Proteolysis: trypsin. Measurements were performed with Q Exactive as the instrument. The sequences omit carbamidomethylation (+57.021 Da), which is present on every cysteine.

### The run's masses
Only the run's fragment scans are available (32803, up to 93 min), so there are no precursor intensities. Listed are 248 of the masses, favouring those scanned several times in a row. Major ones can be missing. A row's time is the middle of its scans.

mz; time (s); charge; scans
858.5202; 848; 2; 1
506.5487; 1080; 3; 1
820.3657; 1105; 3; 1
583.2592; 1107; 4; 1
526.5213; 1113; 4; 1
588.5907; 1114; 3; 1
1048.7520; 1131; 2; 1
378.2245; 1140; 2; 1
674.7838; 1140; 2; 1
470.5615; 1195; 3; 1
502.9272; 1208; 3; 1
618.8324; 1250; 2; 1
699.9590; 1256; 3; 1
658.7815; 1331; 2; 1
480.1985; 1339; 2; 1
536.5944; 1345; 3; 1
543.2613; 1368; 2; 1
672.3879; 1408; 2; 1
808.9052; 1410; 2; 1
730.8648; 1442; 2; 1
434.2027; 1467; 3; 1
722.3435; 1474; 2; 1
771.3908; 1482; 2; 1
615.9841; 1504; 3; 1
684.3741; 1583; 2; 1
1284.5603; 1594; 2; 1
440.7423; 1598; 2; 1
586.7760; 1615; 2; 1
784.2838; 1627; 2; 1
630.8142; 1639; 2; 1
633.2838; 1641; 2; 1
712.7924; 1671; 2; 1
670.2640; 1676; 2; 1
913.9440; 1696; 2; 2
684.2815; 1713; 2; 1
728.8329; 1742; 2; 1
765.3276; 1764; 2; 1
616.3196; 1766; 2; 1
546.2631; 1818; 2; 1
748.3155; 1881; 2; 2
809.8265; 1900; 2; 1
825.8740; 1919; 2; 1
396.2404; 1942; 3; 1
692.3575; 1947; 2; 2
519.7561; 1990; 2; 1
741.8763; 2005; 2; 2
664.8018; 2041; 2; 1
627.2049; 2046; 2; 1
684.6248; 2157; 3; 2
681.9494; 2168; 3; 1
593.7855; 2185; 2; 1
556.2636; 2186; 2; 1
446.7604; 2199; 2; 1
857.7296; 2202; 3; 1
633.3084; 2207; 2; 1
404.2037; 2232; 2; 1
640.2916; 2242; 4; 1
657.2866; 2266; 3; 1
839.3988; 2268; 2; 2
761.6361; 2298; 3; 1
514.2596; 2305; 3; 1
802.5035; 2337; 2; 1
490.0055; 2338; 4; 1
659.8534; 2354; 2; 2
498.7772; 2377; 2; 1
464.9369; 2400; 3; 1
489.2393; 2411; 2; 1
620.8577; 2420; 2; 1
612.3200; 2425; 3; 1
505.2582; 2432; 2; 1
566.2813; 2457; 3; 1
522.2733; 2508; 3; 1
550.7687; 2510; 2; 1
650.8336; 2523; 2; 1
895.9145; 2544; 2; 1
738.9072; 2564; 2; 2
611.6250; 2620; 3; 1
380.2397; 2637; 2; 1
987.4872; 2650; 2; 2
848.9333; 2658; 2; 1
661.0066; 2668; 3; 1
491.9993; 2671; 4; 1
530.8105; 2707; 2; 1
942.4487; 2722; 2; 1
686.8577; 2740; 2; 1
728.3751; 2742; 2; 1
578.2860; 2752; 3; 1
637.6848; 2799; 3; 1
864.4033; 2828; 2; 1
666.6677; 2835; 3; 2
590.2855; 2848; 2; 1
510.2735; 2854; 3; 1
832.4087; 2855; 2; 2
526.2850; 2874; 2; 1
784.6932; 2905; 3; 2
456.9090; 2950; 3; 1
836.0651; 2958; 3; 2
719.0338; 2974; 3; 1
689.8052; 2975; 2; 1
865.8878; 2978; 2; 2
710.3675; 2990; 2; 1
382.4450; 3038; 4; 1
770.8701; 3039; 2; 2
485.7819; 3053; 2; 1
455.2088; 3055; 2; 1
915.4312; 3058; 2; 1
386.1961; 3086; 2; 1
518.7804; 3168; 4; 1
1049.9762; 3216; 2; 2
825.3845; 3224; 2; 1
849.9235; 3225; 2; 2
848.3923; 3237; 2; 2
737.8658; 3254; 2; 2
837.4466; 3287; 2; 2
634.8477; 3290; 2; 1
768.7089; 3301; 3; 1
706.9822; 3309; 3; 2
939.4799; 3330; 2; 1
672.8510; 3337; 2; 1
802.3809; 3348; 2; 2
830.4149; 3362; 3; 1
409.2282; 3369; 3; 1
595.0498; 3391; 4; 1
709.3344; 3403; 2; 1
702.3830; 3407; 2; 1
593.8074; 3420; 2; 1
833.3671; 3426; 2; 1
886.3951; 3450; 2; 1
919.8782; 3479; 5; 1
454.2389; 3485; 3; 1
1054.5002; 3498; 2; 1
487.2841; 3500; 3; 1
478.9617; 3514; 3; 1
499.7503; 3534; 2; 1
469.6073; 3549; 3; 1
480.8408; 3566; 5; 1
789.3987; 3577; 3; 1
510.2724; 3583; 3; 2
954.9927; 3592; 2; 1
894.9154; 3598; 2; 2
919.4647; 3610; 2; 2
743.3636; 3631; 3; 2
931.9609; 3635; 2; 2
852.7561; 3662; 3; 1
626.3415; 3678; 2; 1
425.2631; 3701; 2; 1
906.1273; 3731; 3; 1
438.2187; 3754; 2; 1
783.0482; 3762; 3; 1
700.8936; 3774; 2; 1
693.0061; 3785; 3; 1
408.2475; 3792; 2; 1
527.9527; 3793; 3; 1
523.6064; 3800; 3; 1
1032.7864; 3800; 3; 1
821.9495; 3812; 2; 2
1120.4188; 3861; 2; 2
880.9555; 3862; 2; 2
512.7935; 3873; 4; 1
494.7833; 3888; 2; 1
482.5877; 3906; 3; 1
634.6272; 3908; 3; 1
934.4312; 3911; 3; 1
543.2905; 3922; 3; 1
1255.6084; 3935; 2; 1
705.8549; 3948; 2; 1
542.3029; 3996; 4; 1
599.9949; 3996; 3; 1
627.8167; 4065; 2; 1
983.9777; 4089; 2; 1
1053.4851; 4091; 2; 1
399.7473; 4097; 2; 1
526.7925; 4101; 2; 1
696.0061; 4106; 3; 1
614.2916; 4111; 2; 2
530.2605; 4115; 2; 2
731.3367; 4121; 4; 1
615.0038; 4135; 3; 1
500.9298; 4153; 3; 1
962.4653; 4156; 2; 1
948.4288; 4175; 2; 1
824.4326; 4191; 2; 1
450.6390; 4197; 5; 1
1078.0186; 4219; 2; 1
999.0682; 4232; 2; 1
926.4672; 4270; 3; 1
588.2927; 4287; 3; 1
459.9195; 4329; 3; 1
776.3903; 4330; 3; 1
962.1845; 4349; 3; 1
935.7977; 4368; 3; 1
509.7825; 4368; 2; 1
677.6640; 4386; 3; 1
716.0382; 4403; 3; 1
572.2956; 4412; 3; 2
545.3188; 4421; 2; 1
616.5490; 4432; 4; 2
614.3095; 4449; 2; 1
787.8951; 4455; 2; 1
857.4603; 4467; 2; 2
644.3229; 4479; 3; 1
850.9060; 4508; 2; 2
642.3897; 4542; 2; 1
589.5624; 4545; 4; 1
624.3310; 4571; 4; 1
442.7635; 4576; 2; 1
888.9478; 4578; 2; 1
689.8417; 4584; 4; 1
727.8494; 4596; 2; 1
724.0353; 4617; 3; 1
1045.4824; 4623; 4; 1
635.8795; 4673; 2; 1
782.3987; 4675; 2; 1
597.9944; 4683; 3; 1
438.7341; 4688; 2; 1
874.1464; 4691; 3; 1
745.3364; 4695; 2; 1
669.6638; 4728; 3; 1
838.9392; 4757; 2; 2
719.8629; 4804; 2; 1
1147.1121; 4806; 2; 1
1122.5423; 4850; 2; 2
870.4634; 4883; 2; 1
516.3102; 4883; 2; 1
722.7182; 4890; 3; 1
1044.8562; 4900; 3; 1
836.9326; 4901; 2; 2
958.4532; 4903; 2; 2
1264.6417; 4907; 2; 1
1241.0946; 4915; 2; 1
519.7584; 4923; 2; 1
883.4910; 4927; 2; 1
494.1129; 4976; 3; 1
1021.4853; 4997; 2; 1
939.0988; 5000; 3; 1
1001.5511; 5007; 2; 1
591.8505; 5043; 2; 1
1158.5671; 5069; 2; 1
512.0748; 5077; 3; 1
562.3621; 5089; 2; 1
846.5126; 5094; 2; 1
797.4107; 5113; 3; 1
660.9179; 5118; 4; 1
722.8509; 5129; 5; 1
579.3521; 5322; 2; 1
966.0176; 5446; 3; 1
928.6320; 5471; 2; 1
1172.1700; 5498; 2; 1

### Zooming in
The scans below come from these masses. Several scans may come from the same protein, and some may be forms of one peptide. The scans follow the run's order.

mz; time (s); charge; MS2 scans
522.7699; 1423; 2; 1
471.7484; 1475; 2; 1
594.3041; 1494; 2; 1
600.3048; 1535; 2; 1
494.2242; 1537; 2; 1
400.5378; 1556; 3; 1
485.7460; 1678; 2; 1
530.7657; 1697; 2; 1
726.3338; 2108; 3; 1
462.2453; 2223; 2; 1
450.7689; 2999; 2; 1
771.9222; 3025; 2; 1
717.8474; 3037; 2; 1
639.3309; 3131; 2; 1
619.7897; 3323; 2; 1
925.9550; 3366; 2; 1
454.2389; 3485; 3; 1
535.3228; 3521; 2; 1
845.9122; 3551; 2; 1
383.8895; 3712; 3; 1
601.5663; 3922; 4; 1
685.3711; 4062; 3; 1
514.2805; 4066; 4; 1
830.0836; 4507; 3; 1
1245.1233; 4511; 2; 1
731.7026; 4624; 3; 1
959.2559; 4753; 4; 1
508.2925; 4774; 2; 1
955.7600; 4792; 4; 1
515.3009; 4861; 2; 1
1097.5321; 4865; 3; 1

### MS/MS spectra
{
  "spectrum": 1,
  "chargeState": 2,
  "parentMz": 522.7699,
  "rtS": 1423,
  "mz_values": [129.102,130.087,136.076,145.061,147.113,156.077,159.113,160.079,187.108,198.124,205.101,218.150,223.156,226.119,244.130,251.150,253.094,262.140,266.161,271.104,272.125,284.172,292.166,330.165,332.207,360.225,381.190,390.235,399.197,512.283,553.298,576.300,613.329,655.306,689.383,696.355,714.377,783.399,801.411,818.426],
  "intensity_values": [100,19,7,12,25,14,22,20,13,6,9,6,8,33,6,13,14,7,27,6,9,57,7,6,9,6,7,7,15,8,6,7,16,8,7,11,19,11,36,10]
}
ID: GSVSTTLDHK
Estimated confidence: very high
Peaks accounted for:
mz,ion
129.102,y1-H2O
130.087,y1-NH3
145.061,b2
147.113,y1
159.113,internal-SV-CO
187.108,internal-SV
226.119,b3-H2O
244.130,b3
253.094,internal-DH
266.161,y2-H2O
284.172,y2
330.165,internal-TLD
381.190,y3-H2O
399.197,y3
512.283,y4
613.329,y5
714.377,y6
783.399,y7-H2O
801.411,y7
Probably co-isolated: VKEITDAAAK, 2+, precursor 523.30. Ions: y2 218.150, y4 360.225, y6 576.300, y7 689.383, y8 818.426

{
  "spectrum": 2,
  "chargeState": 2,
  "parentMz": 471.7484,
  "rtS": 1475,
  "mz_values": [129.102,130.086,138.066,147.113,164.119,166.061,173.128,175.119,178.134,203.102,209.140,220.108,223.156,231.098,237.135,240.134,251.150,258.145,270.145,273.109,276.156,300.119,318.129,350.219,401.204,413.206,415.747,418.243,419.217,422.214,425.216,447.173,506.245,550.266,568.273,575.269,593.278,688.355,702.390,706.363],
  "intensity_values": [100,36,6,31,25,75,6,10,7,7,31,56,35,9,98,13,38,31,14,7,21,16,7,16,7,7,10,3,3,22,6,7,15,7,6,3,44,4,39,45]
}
ID: VHLSSE[Methyl]EK
Estimated confidence: high
Peaks accounted for:
mz,ion
129.102,y1-H2O
130.086,y1-NH3
147.113,y1
203.102,internal-SE[Methyl]-CO
209.140,a2
223.156,internal-HL-CO
231.098,internal-SE[Methyl]
237.135,b2
251.150,internal-HL
258.145,y2-H2O
273.109,internal-E[Methyl]E
276.156,y2
300.119,internal-SSE[Methyl]-H2O
318.129,internal-SSE[Methyl]
350.219,b3
401.204,y3-H2O
413.206,y7-H2O++
419.217,y3
422.214,y7++
425.216,internal-HLSS
447.173,internal-SSE[Methyl]E
506.245,y4
575.269,y5-H2O
593.278,y5
688.355,y6-H2O
706.363,y6

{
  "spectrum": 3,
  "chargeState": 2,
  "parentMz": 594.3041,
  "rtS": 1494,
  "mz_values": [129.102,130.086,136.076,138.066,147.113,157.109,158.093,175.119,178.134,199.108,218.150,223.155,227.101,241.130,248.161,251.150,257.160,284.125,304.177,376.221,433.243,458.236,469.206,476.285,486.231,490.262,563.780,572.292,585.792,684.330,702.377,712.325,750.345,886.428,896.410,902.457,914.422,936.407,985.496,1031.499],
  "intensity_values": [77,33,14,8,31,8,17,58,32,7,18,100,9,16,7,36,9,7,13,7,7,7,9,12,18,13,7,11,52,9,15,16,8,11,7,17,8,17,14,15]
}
ID: REGE[Methyl]PETTVR
Estimated confidence: high
Peaks accounted for:
mz,ion
157.109,y1-H2O
158.093,y1-NH3
175.119,y1
257.160,y2-NH3
458.236,a4
469.206,b4-NH3
476.285,y4
486.231,b4
585.792,precursor-NH3++
684.330,a6
702.377,y6
712.325,b6
886.428,a8
896.410,b8-H2O
902.457,y8
914.422,b8
1031.499,y9

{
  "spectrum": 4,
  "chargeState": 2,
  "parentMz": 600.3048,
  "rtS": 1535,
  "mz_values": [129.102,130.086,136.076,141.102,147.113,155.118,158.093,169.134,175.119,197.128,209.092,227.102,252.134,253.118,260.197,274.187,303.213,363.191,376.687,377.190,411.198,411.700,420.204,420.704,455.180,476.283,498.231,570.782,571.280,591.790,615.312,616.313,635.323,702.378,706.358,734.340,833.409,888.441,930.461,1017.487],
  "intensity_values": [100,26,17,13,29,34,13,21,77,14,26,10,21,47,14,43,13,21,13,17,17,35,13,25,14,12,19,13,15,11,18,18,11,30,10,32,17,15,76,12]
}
Against scan 3, the neutral mass is about 12.00 Da heavier. The peaks in common include that scan's y1, y4 and y6. Shifted by that mass: that scan's b4 to 498.231.
ID: [Delta:H(2)C(2)]-REGEPETTVR
Estimated confidence: high
Peaks accounted for:
mz,ion
158.093,y1-NH3
175.119,y1
274.187,y2
476.283,y4
498.231,b4
591.790,precursor-NH3++
702.378,y6
888.441,y8
1017.487,y9

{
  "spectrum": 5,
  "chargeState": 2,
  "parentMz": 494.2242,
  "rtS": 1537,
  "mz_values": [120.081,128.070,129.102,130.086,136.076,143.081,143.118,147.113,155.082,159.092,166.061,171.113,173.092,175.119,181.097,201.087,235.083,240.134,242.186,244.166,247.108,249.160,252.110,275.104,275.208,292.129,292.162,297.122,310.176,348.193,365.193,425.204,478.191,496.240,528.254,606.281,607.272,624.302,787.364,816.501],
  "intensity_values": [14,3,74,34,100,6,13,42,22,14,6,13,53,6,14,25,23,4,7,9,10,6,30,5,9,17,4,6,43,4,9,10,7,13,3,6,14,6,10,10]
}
ID: AEYQADYK
Estimated confidence: very high
Peaks accounted for:
mz,ion
129.102,y1-H2O
130.086,y1-NH3
136.076,immonium Y
147.113,y1
173.092,a2
201.087,b2
292.129,internal-YQ
310.176,y2
425.204,y3
478.191,internal-YQAD
496.240,y4
607.272,y5-NH3
624.302,y5
787.364,y6

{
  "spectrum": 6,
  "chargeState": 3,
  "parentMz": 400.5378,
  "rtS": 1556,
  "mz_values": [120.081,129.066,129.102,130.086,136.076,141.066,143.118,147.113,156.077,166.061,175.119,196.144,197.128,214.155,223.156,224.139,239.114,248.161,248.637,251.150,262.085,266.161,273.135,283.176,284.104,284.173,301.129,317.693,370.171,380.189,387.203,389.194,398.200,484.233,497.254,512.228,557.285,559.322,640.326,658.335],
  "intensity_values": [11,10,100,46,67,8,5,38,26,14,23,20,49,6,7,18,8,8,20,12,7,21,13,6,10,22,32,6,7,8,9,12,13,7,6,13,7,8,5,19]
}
ID: QLYHTCIHK
Estimated confidence: very high
Peaks accounted for:
mz,ion
129.102,y1-H2O
130.086,y1-NH3
136.076,immonium Y
147.113,y1
214.155,a2
224.139,b2-H2O
266.161,y2-H2O
284.173,y2
387.203,b3-H2O
389.194,y6-H2O++
398.200,y6++
512.228,internal-HTCI
557.285,y4
640.326,y5-H2O
658.335,y5

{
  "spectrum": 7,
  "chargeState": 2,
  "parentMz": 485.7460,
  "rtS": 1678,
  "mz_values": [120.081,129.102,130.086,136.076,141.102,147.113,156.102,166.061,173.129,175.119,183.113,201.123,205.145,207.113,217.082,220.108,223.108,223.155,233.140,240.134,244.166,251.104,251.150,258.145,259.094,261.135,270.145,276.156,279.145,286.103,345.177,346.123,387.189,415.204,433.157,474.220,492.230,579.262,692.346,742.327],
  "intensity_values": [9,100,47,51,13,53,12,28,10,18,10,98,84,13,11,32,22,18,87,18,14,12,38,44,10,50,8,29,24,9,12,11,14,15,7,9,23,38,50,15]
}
ID: [Acetyl]-VHLSSEEK
Estimated confidence: very high
Peaks accounted for:
mz,ion
129.102,y1-H2O
130.086,y1-NH3
147.113,y1
240.134,b4++
251.150,a2
258.145,y2-H2O
261.135,b2-H2O
276.156,y2
279.145,b2
346.123,internal-SEE
387.189,y3-H2O
415.204,y7++
433.157,internal-SSEE
474.220,y4-H2O
492.230,y4
579.262,y5
692.346,y6

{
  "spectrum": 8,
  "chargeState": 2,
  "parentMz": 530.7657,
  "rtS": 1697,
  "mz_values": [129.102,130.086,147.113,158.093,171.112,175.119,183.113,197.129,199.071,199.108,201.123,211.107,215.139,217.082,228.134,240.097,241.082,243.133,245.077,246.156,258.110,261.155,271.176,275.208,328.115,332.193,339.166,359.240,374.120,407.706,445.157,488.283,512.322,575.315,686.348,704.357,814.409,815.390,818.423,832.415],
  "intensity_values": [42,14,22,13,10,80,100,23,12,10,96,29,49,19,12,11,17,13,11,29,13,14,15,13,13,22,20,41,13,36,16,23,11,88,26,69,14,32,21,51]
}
ID: EVQESELAR
Estimated confidence: very high
Peaks accounted for:
mz,ion
158.093,y1-NH3
175.119,y1
199.071,internal-ES-H2O
201.123,a2
211.107,b2-H2O
215.139,internal-EL-CO
217.082,internal-ES
228.134,internal-VQ
240.097,internal-QE-H2O
243.133,internal-EL
246.156,y2
258.110,internal-QE
339.166,b3-H2O
359.240,y3
407.706,y7-H2O++
488.283,y4
575.315,y5
686.348,y6-H2O
704.357,y6
814.409,y7-H2O
832.415,y7

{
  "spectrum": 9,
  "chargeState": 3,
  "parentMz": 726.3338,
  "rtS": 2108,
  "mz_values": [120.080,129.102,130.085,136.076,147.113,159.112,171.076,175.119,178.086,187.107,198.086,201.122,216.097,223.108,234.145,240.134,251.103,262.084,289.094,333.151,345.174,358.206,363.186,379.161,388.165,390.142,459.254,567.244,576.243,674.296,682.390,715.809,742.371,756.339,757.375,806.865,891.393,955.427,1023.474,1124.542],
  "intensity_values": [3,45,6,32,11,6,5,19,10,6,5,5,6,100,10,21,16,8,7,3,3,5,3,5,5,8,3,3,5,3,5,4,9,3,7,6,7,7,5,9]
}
ID: SYQSVTCQVTHEGHTVEKS
Estimated confidence: very high
Peaks accounted for:
mz,ion
136.076,immonium Y
159.112,internal-SV-CO
187.107,internal-SV
198.086,internal-QS-H2O
201.122,internal-VT
216.097,internal-QS
223.108,a2
234.145,y2
251.103,b2
262.084,internal-TC
289.094,internal-CQ
345.174,y3-H2O
363.186,y3
379.161,b3
388.165,internal-CQV
390.142,internal-TCQ
756.339,y13++
757.375,y7
806.865,y14++
891.393,y16-NH3++
955.427,y17-NH3++
1023.474,y9
1124.542,y10

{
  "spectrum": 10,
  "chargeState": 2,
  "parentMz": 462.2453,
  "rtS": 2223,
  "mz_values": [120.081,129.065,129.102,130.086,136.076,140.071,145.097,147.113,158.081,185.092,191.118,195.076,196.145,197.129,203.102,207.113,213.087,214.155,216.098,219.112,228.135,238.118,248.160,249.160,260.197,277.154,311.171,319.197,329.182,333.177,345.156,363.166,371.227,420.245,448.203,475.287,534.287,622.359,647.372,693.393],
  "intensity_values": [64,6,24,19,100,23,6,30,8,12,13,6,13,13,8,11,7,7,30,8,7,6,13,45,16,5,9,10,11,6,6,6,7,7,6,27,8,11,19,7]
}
ID: ETAFSQIK
Estimated confidence: high
Peaks accounted for:
mz,ion
120.081,immonium F
129.102,y1-H2O
130.086,y1-NH3
147.113,y1
203.102,a2
213.087,b2-H2O
260.197,y2
311.171,internal-SQI-H2O
329.182,internal-SQI
345.156,internal-FSQ-H2O
363.166,internal-FSQ
371.227,y3-NH3
475.287,y4
622.359,y5
693.393,y6

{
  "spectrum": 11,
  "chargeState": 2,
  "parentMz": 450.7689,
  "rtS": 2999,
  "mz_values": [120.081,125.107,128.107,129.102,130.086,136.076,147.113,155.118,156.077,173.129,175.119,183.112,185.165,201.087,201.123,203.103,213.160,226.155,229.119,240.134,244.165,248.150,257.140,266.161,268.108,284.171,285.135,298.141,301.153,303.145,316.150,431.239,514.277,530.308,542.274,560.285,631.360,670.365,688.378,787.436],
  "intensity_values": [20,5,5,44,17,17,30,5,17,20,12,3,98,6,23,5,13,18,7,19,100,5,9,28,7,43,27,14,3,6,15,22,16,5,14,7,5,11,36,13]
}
ID: LVGTVFHK
Estimated confidence: very high
Peaks accounted for:
mz,ion
120.081,immonium F
129.102,y1-H2O
130.086,y1-NH3
147.113,y1
173.129,internal-TV-CO
183.112,internal-TV-H2O
185.165,a2
201.123,internal-TV
213.160,b2
257.140,internal-FH-CO
266.161,y2-H2O
284.171,y2
285.135,internal-FH
431.239,y3
530.308,y4
631.360,y5
670.365,y6-H2O
688.378,y6

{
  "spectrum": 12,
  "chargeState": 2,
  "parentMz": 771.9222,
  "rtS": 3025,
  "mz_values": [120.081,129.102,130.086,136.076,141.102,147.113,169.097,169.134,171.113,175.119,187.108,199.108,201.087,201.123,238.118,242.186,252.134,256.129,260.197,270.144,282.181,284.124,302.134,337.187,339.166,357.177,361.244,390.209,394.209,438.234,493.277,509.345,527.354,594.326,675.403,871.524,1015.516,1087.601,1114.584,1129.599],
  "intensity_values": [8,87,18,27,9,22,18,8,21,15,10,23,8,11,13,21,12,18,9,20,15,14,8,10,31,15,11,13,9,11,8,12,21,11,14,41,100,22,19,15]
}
ID: TPASVSEPVGGTVTIK
Estimated confidence: very high
Peaks accounted for:
mz,ion
129.102,y1-H2O
130.086,y1-NH3
147.113,y1
171.113,a2
199.108,b2
238.118,internal-PAS-H2O
242.186,y2-H2O
252.134,b3-H2O
256.129,internal-PAS
260.197,y2
270.144,b3
339.166,b4-H2O
357.177,b4
361.244,y3
438.234,b5-H2O
675.403,y7
871.524,y9
1087.601,y11

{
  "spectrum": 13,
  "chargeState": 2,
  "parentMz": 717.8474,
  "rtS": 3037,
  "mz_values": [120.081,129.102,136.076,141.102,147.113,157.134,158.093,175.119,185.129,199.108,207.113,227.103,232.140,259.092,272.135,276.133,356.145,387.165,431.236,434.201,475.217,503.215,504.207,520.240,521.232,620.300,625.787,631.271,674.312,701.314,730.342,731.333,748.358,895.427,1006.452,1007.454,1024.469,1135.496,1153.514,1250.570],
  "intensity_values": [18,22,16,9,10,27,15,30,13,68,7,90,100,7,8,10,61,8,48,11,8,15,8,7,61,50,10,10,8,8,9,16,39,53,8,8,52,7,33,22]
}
ID: LAPEEFQVSSDGR
Estimated confidence: very high
Peaks accounted for:
mz,ion
120.081,immonium F
157.134,a2
158.093,y1-NH3
175.119,y1
185.129,b2
199.108,internal-PE-CO
227.103,internal-PE
232.140,y2
259.092,internal-EE
276.133,internal-FQ
356.145,internal-PEE
434.201,y4
503.215,internal-PEEF
504.207,y5-NH3
521.232,y5
620.300,y6
625.787,y11++
631.271,internal-PEEFQ
730.342,y7-H2O
731.333,y7-NH3
748.358,y7
895.427,y8
1006.452,y9-H2O
1007.454,y9-H2O isotope
1024.469,y9
1135.496,y10-H2O
1153.514,y10
1250.570,y11

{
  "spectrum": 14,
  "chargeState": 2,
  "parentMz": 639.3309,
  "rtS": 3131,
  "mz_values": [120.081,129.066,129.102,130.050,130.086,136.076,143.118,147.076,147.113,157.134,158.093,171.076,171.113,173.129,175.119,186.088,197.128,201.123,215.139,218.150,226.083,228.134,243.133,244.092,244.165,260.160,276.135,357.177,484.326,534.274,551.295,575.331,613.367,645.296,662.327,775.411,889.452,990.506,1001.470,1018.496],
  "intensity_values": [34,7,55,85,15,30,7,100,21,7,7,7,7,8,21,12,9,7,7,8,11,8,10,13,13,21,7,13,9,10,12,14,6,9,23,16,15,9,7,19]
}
ID: KGSNFQLNELQ
Estimated confidence: very high
Peaks accounted for:
mz,ion
120.081,immonium F
129.066,y1-H2O
130.050,y1-NH3
147.076,y1
226.083,internal-NE-H2O
228.134,internal-LN
243.133,y2-NH3
244.092,internal-NE
260.160,y2
276.135,internal-FQ
357.177,internal-LNE
645.296,b6-NH3
662.327,b6
775.411,b7
889.452,b8
990.506,a9
1001.470,b9-NH3
1018.496,b9

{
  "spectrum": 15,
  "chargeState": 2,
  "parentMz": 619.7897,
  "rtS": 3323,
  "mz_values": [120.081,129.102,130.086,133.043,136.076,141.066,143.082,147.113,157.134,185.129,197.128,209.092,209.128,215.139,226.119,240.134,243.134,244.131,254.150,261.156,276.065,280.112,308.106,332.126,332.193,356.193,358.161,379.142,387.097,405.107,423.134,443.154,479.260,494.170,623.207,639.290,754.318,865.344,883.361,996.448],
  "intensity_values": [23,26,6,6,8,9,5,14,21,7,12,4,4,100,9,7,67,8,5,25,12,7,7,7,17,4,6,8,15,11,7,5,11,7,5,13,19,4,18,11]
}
ID: LEIEDCFANK
Estimated confidence: very high
Peaks accounted for:
mz,ion
120.081,immonium F
129.102,y1-H2O
130.086,y1-NH3
133.043,immonium C(cam)
147.113,y1
215.139,a2
243.134,b2
244.131,y2-NH3
261.156,y2
276.065,internal-DC
280.112,internal-CF-CO
308.106,internal-CF
332.193,y3
358.161,internal-IED
379.142,internal-CFA
387.097,internal-EDC-H2O
405.107,internal-EDC
423.134,internal-DCF
479.260,y4
494.170,internal-DCFA
639.290,y5
754.318,y6
865.344,y7-H2O
883.361,y7
996.448,y8

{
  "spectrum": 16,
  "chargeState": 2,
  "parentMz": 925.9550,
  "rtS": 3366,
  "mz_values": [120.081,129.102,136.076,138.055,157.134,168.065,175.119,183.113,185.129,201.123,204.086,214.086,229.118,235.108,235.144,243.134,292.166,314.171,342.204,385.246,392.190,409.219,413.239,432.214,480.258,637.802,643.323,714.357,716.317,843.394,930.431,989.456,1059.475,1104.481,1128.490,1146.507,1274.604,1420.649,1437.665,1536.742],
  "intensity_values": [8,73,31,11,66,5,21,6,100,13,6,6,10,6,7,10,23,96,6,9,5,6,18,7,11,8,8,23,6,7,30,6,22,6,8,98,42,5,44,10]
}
ID: ALEVYKSESEAYASFR at M+1
Estimated confidence: very high
Peaks accounted for:
mz,ion
120.081,immonium F
136.076,immonium Y
157.134,a2
175.119,y1
185.129,b2
201.123,internal-EV-CO
229.118,internal-EV
235.108,internal-AY
243.134,internal-LE
292.166,internal-YK
314.171,b3
342.204,internal-LEV
385.246,a4
392.190,y3-NH3
409.219,y3
413.239,b4
480.258,y4
637.802,y11++
643.323,y5
714.357,y6
843.394,y7
930.431,y8
1059.475,y9
1128.490,y10-H2O
1146.507,y10
1274.604,y11
1420.649,y12-NH3
1437.665,y12
1536.742,y13

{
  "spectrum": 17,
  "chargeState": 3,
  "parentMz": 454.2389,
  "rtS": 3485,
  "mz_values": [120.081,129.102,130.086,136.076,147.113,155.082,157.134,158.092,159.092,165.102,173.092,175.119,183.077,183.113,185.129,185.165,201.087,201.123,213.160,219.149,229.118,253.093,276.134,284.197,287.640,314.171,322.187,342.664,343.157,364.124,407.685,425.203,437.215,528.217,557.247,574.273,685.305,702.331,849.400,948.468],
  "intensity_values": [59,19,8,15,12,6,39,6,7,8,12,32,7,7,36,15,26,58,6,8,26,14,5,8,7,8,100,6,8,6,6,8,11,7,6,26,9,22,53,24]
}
ID: VEALVFQHDFR
Estimated confidence: very high
Peaks accounted for:
mz,ion
120.081,immonium F
157.134,internal-AL-CO
158.092,y1-NH3
173.092,internal-EA-CO
175.119,y1
183.077,internal-EA-H2O
185.129,internal-AL
185.165,internal-LV-CO
201.087,internal-EA
201.123,a2
213.160,internal-LV
229.118,b2
253.093,internal-HD
276.134,internal-FQ
284.197,internal-ALV
287.640,y4++
314.171,internal-EAL
322.187,y2
342.664,y5-H2O++
343.157,y5-NH3++
425.203,y6++
437.215,y3
528.217,internal-FQHD
557.247,y4-NH3
574.273,y4
685.305,y5-NH3
702.331,y5
849.400,y6
948.468,y7

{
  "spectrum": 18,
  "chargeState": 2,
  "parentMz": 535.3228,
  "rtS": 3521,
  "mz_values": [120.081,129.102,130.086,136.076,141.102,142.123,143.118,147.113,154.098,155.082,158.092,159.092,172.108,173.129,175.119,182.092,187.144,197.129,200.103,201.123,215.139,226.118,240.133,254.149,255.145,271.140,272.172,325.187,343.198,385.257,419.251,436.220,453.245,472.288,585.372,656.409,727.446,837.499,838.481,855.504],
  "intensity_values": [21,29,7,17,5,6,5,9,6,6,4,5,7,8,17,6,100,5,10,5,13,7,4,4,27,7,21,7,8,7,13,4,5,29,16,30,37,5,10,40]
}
ID: TIQAALSIPR
Estimated confidence: very high
Peaks accounted for:
mz,ion
158.092,y1-NH3
172.108,internal-QA-CO
173.129,internal-LS-CO
175.119,y1
187.144,a2
197.129,b2-H2O
200.103,internal-QA
201.123,internal-LS
215.139,b2
255.145,y2-NH3
271.140,internal-QAA
272.172,y2
325.187,b3-H2O
343.198,b3
385.257,y3
419.251,y8-H2O++
472.288,y4
585.372,y5
656.409,y6
727.446,y7
837.499,y8-H2O
838.481,y8-NH3
855.504,y8

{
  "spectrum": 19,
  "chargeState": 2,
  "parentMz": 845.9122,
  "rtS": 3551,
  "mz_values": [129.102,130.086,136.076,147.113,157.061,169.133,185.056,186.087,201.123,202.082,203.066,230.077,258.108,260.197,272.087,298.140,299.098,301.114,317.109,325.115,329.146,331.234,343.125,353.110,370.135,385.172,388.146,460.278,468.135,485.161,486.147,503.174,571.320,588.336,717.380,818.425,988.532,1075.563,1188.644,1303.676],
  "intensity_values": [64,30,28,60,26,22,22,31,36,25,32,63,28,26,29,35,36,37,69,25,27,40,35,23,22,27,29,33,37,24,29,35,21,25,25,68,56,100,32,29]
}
ID: SDNADLSGITEQEALK
Estimated confidence: very high
Peaks accounted for:
mz,ion
129.102,y1-H2O
130.086,y1-NH3
147.113,y1
185.056,b2-H2O
186.087,internal-NA
201.123,internal-LS
202.082,internal-DN-CO
203.066,b2
230.077,internal-DN
258.108,internal-EQ
260.197,y2
299.098,b3-H2O
301.114,internal-DNA
317.109,b3
329.146,internal-QEA
331.234,y3
370.135,b4-H2O
388.146,b4
460.278,y4
485.161,b5-H2O
486.147,b5-NH3
503.174,b5
588.336,y5
717.380,y6
818.425,y7
988.532,y9
1075.563,y10
1188.644,y11
1303.676,y12

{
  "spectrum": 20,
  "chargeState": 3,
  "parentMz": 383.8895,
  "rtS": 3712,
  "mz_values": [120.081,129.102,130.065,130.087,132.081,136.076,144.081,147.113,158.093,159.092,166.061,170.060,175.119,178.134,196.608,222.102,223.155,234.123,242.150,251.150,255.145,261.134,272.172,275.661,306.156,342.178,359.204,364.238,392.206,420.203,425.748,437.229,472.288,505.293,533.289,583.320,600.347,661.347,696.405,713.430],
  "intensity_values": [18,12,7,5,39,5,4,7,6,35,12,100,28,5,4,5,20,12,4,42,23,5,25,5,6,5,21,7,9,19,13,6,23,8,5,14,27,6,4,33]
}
ID: WLHLQLSPR
Estimated confidence: very high
Peaks accounted for:
mz,ion
158.093,y1-NH3
159.092,immonium W
175.119,y1
223.155,internal-LH-CO
242.150,internal-LQ
251.150,internal-LH
255.145,y2-NH3
272.172,y2
275.661,b4++
342.178,y3-NH3
359.204,y3
425.748,y7++
437.229,b3
472.288,y4
583.320,y5-NH3
600.347,y5
661.347,b5-NH3
696.405,y6-NH3
713.430,y6

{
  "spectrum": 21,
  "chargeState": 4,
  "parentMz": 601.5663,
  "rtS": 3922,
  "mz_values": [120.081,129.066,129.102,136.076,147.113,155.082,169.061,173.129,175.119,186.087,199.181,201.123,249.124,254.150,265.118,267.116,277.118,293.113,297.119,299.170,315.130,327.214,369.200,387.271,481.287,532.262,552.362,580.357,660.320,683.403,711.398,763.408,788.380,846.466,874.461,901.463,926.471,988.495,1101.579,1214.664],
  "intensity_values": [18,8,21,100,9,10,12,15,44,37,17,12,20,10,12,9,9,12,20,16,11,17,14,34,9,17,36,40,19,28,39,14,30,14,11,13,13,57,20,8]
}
ID: GLRPGVMYEGQLISIQQYGHR at M+1
Estimated confidence: very high
Peaks accounted for:
mz,ion
136.076,immonium Y
155.082,internal-PG
173.129,internal-IS-CO
175.119,y1
186.087,internal-GQ
201.123,internal-IS
254.150,internal-PGV
265.118,internal-YE-CO
293.113,internal-YE
297.119,internal-EGQ-H2O
299.170,internal-GQL
315.130,internal-EGQ
327.214,b3
369.200,y3
481.287,b5
532.262,y4
552.362,a6
580.357,b6
660.320,y5
683.403,a7
711.398,b7
788.380,y6
846.466,a8
874.461,b8
901.463,y7
988.495,y8
1101.579,y9
1214.664,y10

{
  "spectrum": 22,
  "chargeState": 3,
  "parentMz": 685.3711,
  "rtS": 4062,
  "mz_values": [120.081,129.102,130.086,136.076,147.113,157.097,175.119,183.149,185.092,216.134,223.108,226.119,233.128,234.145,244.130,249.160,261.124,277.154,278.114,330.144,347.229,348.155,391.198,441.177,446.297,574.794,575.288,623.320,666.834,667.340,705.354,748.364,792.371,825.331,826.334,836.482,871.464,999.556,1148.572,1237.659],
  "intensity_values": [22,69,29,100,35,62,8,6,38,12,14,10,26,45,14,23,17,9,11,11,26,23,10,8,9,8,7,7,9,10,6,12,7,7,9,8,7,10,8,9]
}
ID: SPYIDKITHYNYLVLSK
Estimated confidence: very high
Peaks accounted for:
mz,ion
129.102,y1-H2O
130.086,y1-NH3
136.076,immonium Y
147.113,y1
157.097,a2
185.092,b2
216.134,y2-H2O
233.128,internal-PY-CO
234.145,y2
244.130,internal-DK
249.160,internal-YI-CO
261.124,internal-PY
277.154,internal-YI
278.114,internal-YN
330.144,b3-H2O
347.229,y3
348.155,b3
391.198,internal-NYL
441.177,internal-YNY
446.297,y4
666.834,b11++
667.340,b11++ isotope
748.364,b12++
836.482,y7
999.556,y8
1237.659,y10

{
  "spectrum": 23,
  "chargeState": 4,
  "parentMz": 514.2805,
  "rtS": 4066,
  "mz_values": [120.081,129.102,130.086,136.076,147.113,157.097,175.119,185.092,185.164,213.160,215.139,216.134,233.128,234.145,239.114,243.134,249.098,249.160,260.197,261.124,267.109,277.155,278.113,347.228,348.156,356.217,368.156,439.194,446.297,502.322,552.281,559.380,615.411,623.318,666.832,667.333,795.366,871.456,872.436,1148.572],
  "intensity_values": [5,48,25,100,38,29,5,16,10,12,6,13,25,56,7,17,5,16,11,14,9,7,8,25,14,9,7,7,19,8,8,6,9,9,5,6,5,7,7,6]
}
Same neutral mass as scan 22, at another charge and at about the same time. The peaks in common include that scan's b2, b3, b11++, y1, y2, y3 and y4.
ID: SPYIDKITHYNYLVLSK
Estimated confidence: very high
Peaks accounted for:
mz,ion
129.102,y1-H2O
130.086,y1-NH3
136.076,immonium Y
147.113,y1
157.097,a2
185.092,b2
185.164,internal-LV-CO
213.160,internal-LV
215.139,y4-NH3++
216.134,y2-H2O
233.128,internal-PY-CO
234.145,y2
239.114,internal-TH
249.160,internal-YI-CO
261.124,internal-PY
277.155,internal-YI
278.113,internal-YN
347.228,y3
348.156,b3
446.297,y4
559.380,y5
666.832,b11++
667.333,b11++ isotope

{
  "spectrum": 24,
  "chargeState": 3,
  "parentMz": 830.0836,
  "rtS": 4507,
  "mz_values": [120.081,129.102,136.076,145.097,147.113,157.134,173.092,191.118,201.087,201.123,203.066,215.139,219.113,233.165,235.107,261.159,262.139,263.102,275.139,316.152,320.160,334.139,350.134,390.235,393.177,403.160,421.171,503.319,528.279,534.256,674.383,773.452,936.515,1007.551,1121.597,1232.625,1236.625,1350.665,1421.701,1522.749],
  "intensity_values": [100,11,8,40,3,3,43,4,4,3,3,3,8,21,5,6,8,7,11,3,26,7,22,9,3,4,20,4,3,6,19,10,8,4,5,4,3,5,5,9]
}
ID: TAFISDFAITANDNAYVGNIKDK
Estimated confidence: very high
Peaks accounted for:
mz,ion
120.081,immonium F
129.102,y1-H2O
136.076,immonium Y
145.097,a2
147.113,y1
173.092,b2
191.118,internal-AF-CO
201.123,internal-IS
203.066,internal-SD
215.139,internal-IT
219.113,internal-AF
233.165,internal-FI-CO
235.107,internal-AY
261.159,internal-FI
262.139,y2
263.102,internal-DF
316.152,internal-ISD
320.160,b3
334.139,internal-DFA
350.134,internal-SDF
390.235,y3
421.171,internal-SDFA
503.319,y4
674.383,y6
773.452,y7
936.515,y8
1007.551,y9
1121.597,y10
1236.625,y11
1350.665,y12
1421.701,y13
1522.749,y14

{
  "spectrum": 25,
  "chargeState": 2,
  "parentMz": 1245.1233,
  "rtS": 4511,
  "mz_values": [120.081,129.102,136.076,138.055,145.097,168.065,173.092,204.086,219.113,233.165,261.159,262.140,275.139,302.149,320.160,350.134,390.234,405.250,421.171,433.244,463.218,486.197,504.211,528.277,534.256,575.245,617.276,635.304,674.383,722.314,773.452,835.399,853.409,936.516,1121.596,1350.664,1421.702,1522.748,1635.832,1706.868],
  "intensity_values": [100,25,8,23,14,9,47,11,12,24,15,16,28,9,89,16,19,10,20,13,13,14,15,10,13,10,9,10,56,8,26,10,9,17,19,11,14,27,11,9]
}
ID: TAFISDFAITANDNAYVGNIKDK at M+1
Estimated confidence: very high
Peaks accounted for:
mz,ion
120.081,immonium F
129.102,y1-H2O
136.076,immonium Y
145.097,a2
173.092,b2
219.113,internal-AF
233.165,internal-FI-CO
261.159,internal-FI
262.140,y2
302.149,b3-H2O
320.160,b3
350.134,internal-SDF
390.234,y3
405.250,a4
421.171,internal-SDFA
433.244,b4
463.218,internal-FISD
635.304,b6
674.383,y6
773.452,y7
835.399,b8-H2O
853.409,b8
936.516,y8
1121.596,y10
1350.664,y12
1421.702,y13
1522.748,y14
1635.832,y15
1706.868,y16

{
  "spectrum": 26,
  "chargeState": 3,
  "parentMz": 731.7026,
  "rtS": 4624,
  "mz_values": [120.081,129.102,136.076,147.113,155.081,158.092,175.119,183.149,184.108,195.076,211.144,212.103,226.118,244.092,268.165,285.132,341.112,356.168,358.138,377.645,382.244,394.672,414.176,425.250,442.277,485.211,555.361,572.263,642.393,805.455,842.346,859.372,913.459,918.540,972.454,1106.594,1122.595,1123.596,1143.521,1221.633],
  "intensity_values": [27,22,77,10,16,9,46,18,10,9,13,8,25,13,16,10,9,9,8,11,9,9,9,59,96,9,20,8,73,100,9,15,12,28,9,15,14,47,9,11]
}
ID: NPYEFHAINGMIYSLPGLR at M+1
Estimated confidence: high
Peaks accounted for:
mz,ion
120.081,immonium F
136.076,immonium Y
155.081,internal-PG
158.092,y1-NH3
175.119,y1
183.149,internal-LP-CO
184.108,a2
195.076,b2-NH3
211.144,internal-LP
212.103,b2
268.165,internal-LPG
285.132,internal-FH
356.168,internal-FHA
358.138,b3-NH3
394.672,b6++
414.176,internal-EFH
425.250,y4-NH3
442.277,y4
485.211,internal-EFHA
555.361,y5
572.263,b10++
642.393,y6
805.455,y7
842.346,b7-NH3
859.372,b7
918.540,y8
972.454,b8
1106.594,y10
1143.521,b10

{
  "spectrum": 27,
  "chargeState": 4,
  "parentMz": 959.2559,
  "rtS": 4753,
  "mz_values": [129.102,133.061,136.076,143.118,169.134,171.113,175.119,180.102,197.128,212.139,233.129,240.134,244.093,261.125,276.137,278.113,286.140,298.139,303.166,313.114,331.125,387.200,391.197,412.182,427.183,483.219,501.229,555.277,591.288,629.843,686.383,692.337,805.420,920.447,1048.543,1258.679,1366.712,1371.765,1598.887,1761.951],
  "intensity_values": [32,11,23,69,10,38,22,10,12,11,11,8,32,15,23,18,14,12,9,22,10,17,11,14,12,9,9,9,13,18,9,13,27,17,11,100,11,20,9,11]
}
ID: AVDQSVLLM[Oxidation]KPEAELSSSAVYNLLPLKDLTGFPDR at M+1
Estimated confidence: high
Peaks accounted for:
mz,ion
136.076,immonium Y
143.118,a2
171.113,b2
175.119,y1
244.093,internal-DQ
261.125,internal-LM[Oxidation]
276.137,internal-M[Oxidation]K
278.113,internal-YN
286.140,b3
298.139,internal-PEA
313.114,internal-DQS-H2O
331.125,internal-DQS
387.200,y3
391.197,internal-YNL
427.183,internal-PEAE
483.219,b5-H2O
501.229,b5
591.288,y5
629.843,y11++
686.383,y12++
692.337,y6
805.420,y7
920.447,y8
1048.543,y9
1258.679,y11
1366.712,y25++
1371.765,y12
1598.887,y14
1761.951,y15

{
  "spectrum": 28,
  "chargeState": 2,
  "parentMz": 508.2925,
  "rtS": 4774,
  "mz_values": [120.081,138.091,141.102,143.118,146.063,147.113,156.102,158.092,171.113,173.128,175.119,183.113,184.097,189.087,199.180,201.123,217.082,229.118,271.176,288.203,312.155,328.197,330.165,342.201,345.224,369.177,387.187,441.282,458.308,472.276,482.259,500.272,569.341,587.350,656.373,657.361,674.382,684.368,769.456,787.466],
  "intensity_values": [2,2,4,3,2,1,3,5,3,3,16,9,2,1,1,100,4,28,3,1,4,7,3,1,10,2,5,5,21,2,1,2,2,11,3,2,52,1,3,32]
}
ID: DLLSELGIR
Estimated confidence: very high
Peaks accounted for:
mz,ion
143.118,internal-LG-CO
158.092,y1-NH3
171.113,internal-LG
175.119,y1
189.087,internal-SE-CO
201.123,a2
217.082,internal-SE
229.118,b2
271.176,y2-NH3
288.203,y2
312.155,internal-LSE-H2O
328.197,y3-NH3
330.165,internal-LSE
342.201,b3
345.224,y3
387.187,internal-SELG
441.282,y4-NH3
458.308,y4
569.341,y5-H2O
587.350,y5
656.373,y6-H2O
657.361,y6-NH3
674.382,y6
769.456,y7-H2O
787.466,y7

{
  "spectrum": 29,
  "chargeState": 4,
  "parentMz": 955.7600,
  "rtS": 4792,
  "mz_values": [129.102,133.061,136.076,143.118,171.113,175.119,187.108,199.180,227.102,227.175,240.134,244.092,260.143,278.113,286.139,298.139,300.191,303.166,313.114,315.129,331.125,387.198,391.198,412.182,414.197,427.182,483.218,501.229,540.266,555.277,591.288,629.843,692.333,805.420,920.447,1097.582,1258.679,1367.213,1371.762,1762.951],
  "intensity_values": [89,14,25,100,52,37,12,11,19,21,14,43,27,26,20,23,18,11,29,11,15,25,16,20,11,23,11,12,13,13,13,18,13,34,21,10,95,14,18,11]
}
ID: AVDQSVLLMKPEAELSSSAVYN[Deamidated]LLPLKDLTGFPDR at M+2
Estimated confidence: low
Other contenders: AVDQSVLLMKPEAELSSSAVYNLLPLKDLTGFPDR at M+3 (low)
Fragments explained for the leading candidate:
mz,ion
136.076,immonium Y
143.118,a2
171.113,b2
175.119,y1
187.108,internal-SV
199.180,internal-LL-CO
227.102,internal-PE
227.175,internal-LL
244.092,internal-DQ
260.143,internal-MK
286.139,b3
298.139,internal-PEA
300.191,internal-SVL
313.114,internal-DQS-H2O
331.125,internal-DQS
387.198,y3
414.197,b4
427.182,internal-PEAE
483.218,b5-H2O
501.229,b5
540.266,internal-PEAEL
591.288,y5
629.843,y11++
692.333,y6
805.420,y7
920.447,y8
1097.582,y20++
1258.679,y11
1367.213,y25++
1371.762,y12
1762.951,y15

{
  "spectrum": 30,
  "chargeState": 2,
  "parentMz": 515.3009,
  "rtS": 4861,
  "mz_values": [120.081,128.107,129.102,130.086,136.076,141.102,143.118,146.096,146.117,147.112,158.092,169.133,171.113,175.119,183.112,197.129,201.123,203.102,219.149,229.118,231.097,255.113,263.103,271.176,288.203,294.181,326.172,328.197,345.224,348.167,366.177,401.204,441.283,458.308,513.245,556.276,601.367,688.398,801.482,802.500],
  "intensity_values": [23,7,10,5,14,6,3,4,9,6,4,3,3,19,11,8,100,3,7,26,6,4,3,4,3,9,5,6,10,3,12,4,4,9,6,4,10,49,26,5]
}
Against scan 28, the neutral mass is about 14.02 Da heavier. Recurring here: scan 28's b2, y1, y2, y3 and y4. Moved by the same mass: that scan's y5 to 601.367, y6 to 688.398, y7 to 801.482.
ID: DLLSE[Methyl]LGIR
Estimated confidence: high
Peaks accounted for:
mz,ion
143.118,internal-LG-CO
158.092,y1-NH3
171.113,internal-LG
175.119,y1
201.123,a2
203.102,internal-SE[Methyl]-CO
229.118,b2
231.097,internal-SE[Methyl]
271.176,y2-NH3
288.203,y2
328.197,y3-NH3
345.224,y3
401.204,internal-SE[Methyl]LG
441.283,y4-NH3
458.308,y4
601.367,y5
688.398,y6
801.482,y7

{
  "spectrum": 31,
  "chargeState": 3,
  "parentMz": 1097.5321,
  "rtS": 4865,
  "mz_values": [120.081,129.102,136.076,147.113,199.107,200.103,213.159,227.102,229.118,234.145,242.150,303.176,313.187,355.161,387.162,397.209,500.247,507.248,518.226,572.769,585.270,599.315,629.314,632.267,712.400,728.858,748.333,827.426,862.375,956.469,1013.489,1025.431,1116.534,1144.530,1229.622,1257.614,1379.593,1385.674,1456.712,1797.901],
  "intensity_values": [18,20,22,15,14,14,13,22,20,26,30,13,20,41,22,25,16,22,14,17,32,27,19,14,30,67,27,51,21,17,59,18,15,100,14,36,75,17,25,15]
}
ID: RDDIVLDEGMLQALVELPEQYNYGMYSK at M+1
Estimated confidence: very high
Peaks accounted for:
mz,ion
129.102,y1-H2O
136.076,immonium Y
147.113,y1
199.107,y3++
200.103,internal-QA
213.159,internal-IV
227.102,internal-PE
229.118,internal-DI
234.145,y2
242.150,internal-LQ
313.187,internal-LQA
355.161,internal-PEQ
387.162,b3
397.209,y3
500.247,b4
507.248,b9++
518.226,internal-PEQY
572.769,b10++
585.270,y5
599.315,b5
629.314,b11++
632.267,internal-PEQYN
712.400,b6
728.858,b13++
748.333,y6
827.426,b7
862.375,y7
956.469,b8
1013.489,b9
1025.431,y8
1116.534,a10
1144.530,b10
1229.622,a11
1257.614,b11
1379.593,y11
1385.674,b12
1456.712,b13
1797.901,b16

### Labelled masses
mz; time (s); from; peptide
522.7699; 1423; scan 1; GSVSTTLDHK
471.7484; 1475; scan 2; VHLSSE[Methyl]EK
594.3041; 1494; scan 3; REGE[Methyl]PETTVR
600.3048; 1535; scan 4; [Delta:H(2)C(2)]-REGEPETTVR
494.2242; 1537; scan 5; AEYQADYK
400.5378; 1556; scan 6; QLYHTCIHK
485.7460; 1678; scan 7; [Acetyl]-VHLSSEEK
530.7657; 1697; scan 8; EVQESELAR
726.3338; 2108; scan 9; SYQSVTCQVTHEGHTVEKS
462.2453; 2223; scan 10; ETAFSQIK
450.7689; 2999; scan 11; LVGTVFHK
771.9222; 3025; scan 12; TPASVSEPVGGTVTIK
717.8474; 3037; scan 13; LAPEEFQVSSDGR
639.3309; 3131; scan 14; KGSNFQLNELQ
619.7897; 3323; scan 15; LEIEDCFANK
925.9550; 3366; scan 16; ALEVYKSESEAYASFR at M+1
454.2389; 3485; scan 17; VEALVFQHDFR
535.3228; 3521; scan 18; TIQAALSIPR
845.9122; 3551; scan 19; SDNADLSGITEQEALK
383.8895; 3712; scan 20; WLHLQLSPR
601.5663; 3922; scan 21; GLRPGVMYEGQLISIQQYGHR at M+1
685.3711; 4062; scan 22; SPYIDKITHYNYLVLSK
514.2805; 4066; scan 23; SPYIDKITHYNYLVLSK
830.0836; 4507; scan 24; TAFISDFAITANDNAYVGNIKDK
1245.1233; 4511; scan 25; TAFISDFAITANDNAYVGNIKDK at M+1
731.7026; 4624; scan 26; NPYEFHAINGMIYSLPGLR at M+1
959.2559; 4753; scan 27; AVDQSVLLM[Oxidation]KPEAELSSSAVYNLLPLKDLTGFPDR at M+1
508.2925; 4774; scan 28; DLLSELGIR
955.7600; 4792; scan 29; AVDQSVLLMKPEAELSSSAVYN[Deamidated]LLPLKDLTGFPDR at M+2 (uncertain)
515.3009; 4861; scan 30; DLLSE[Methyl]LGIR
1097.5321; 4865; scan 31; RDDIVLDEGMLQALVELPEQYNYGMYSK at M+1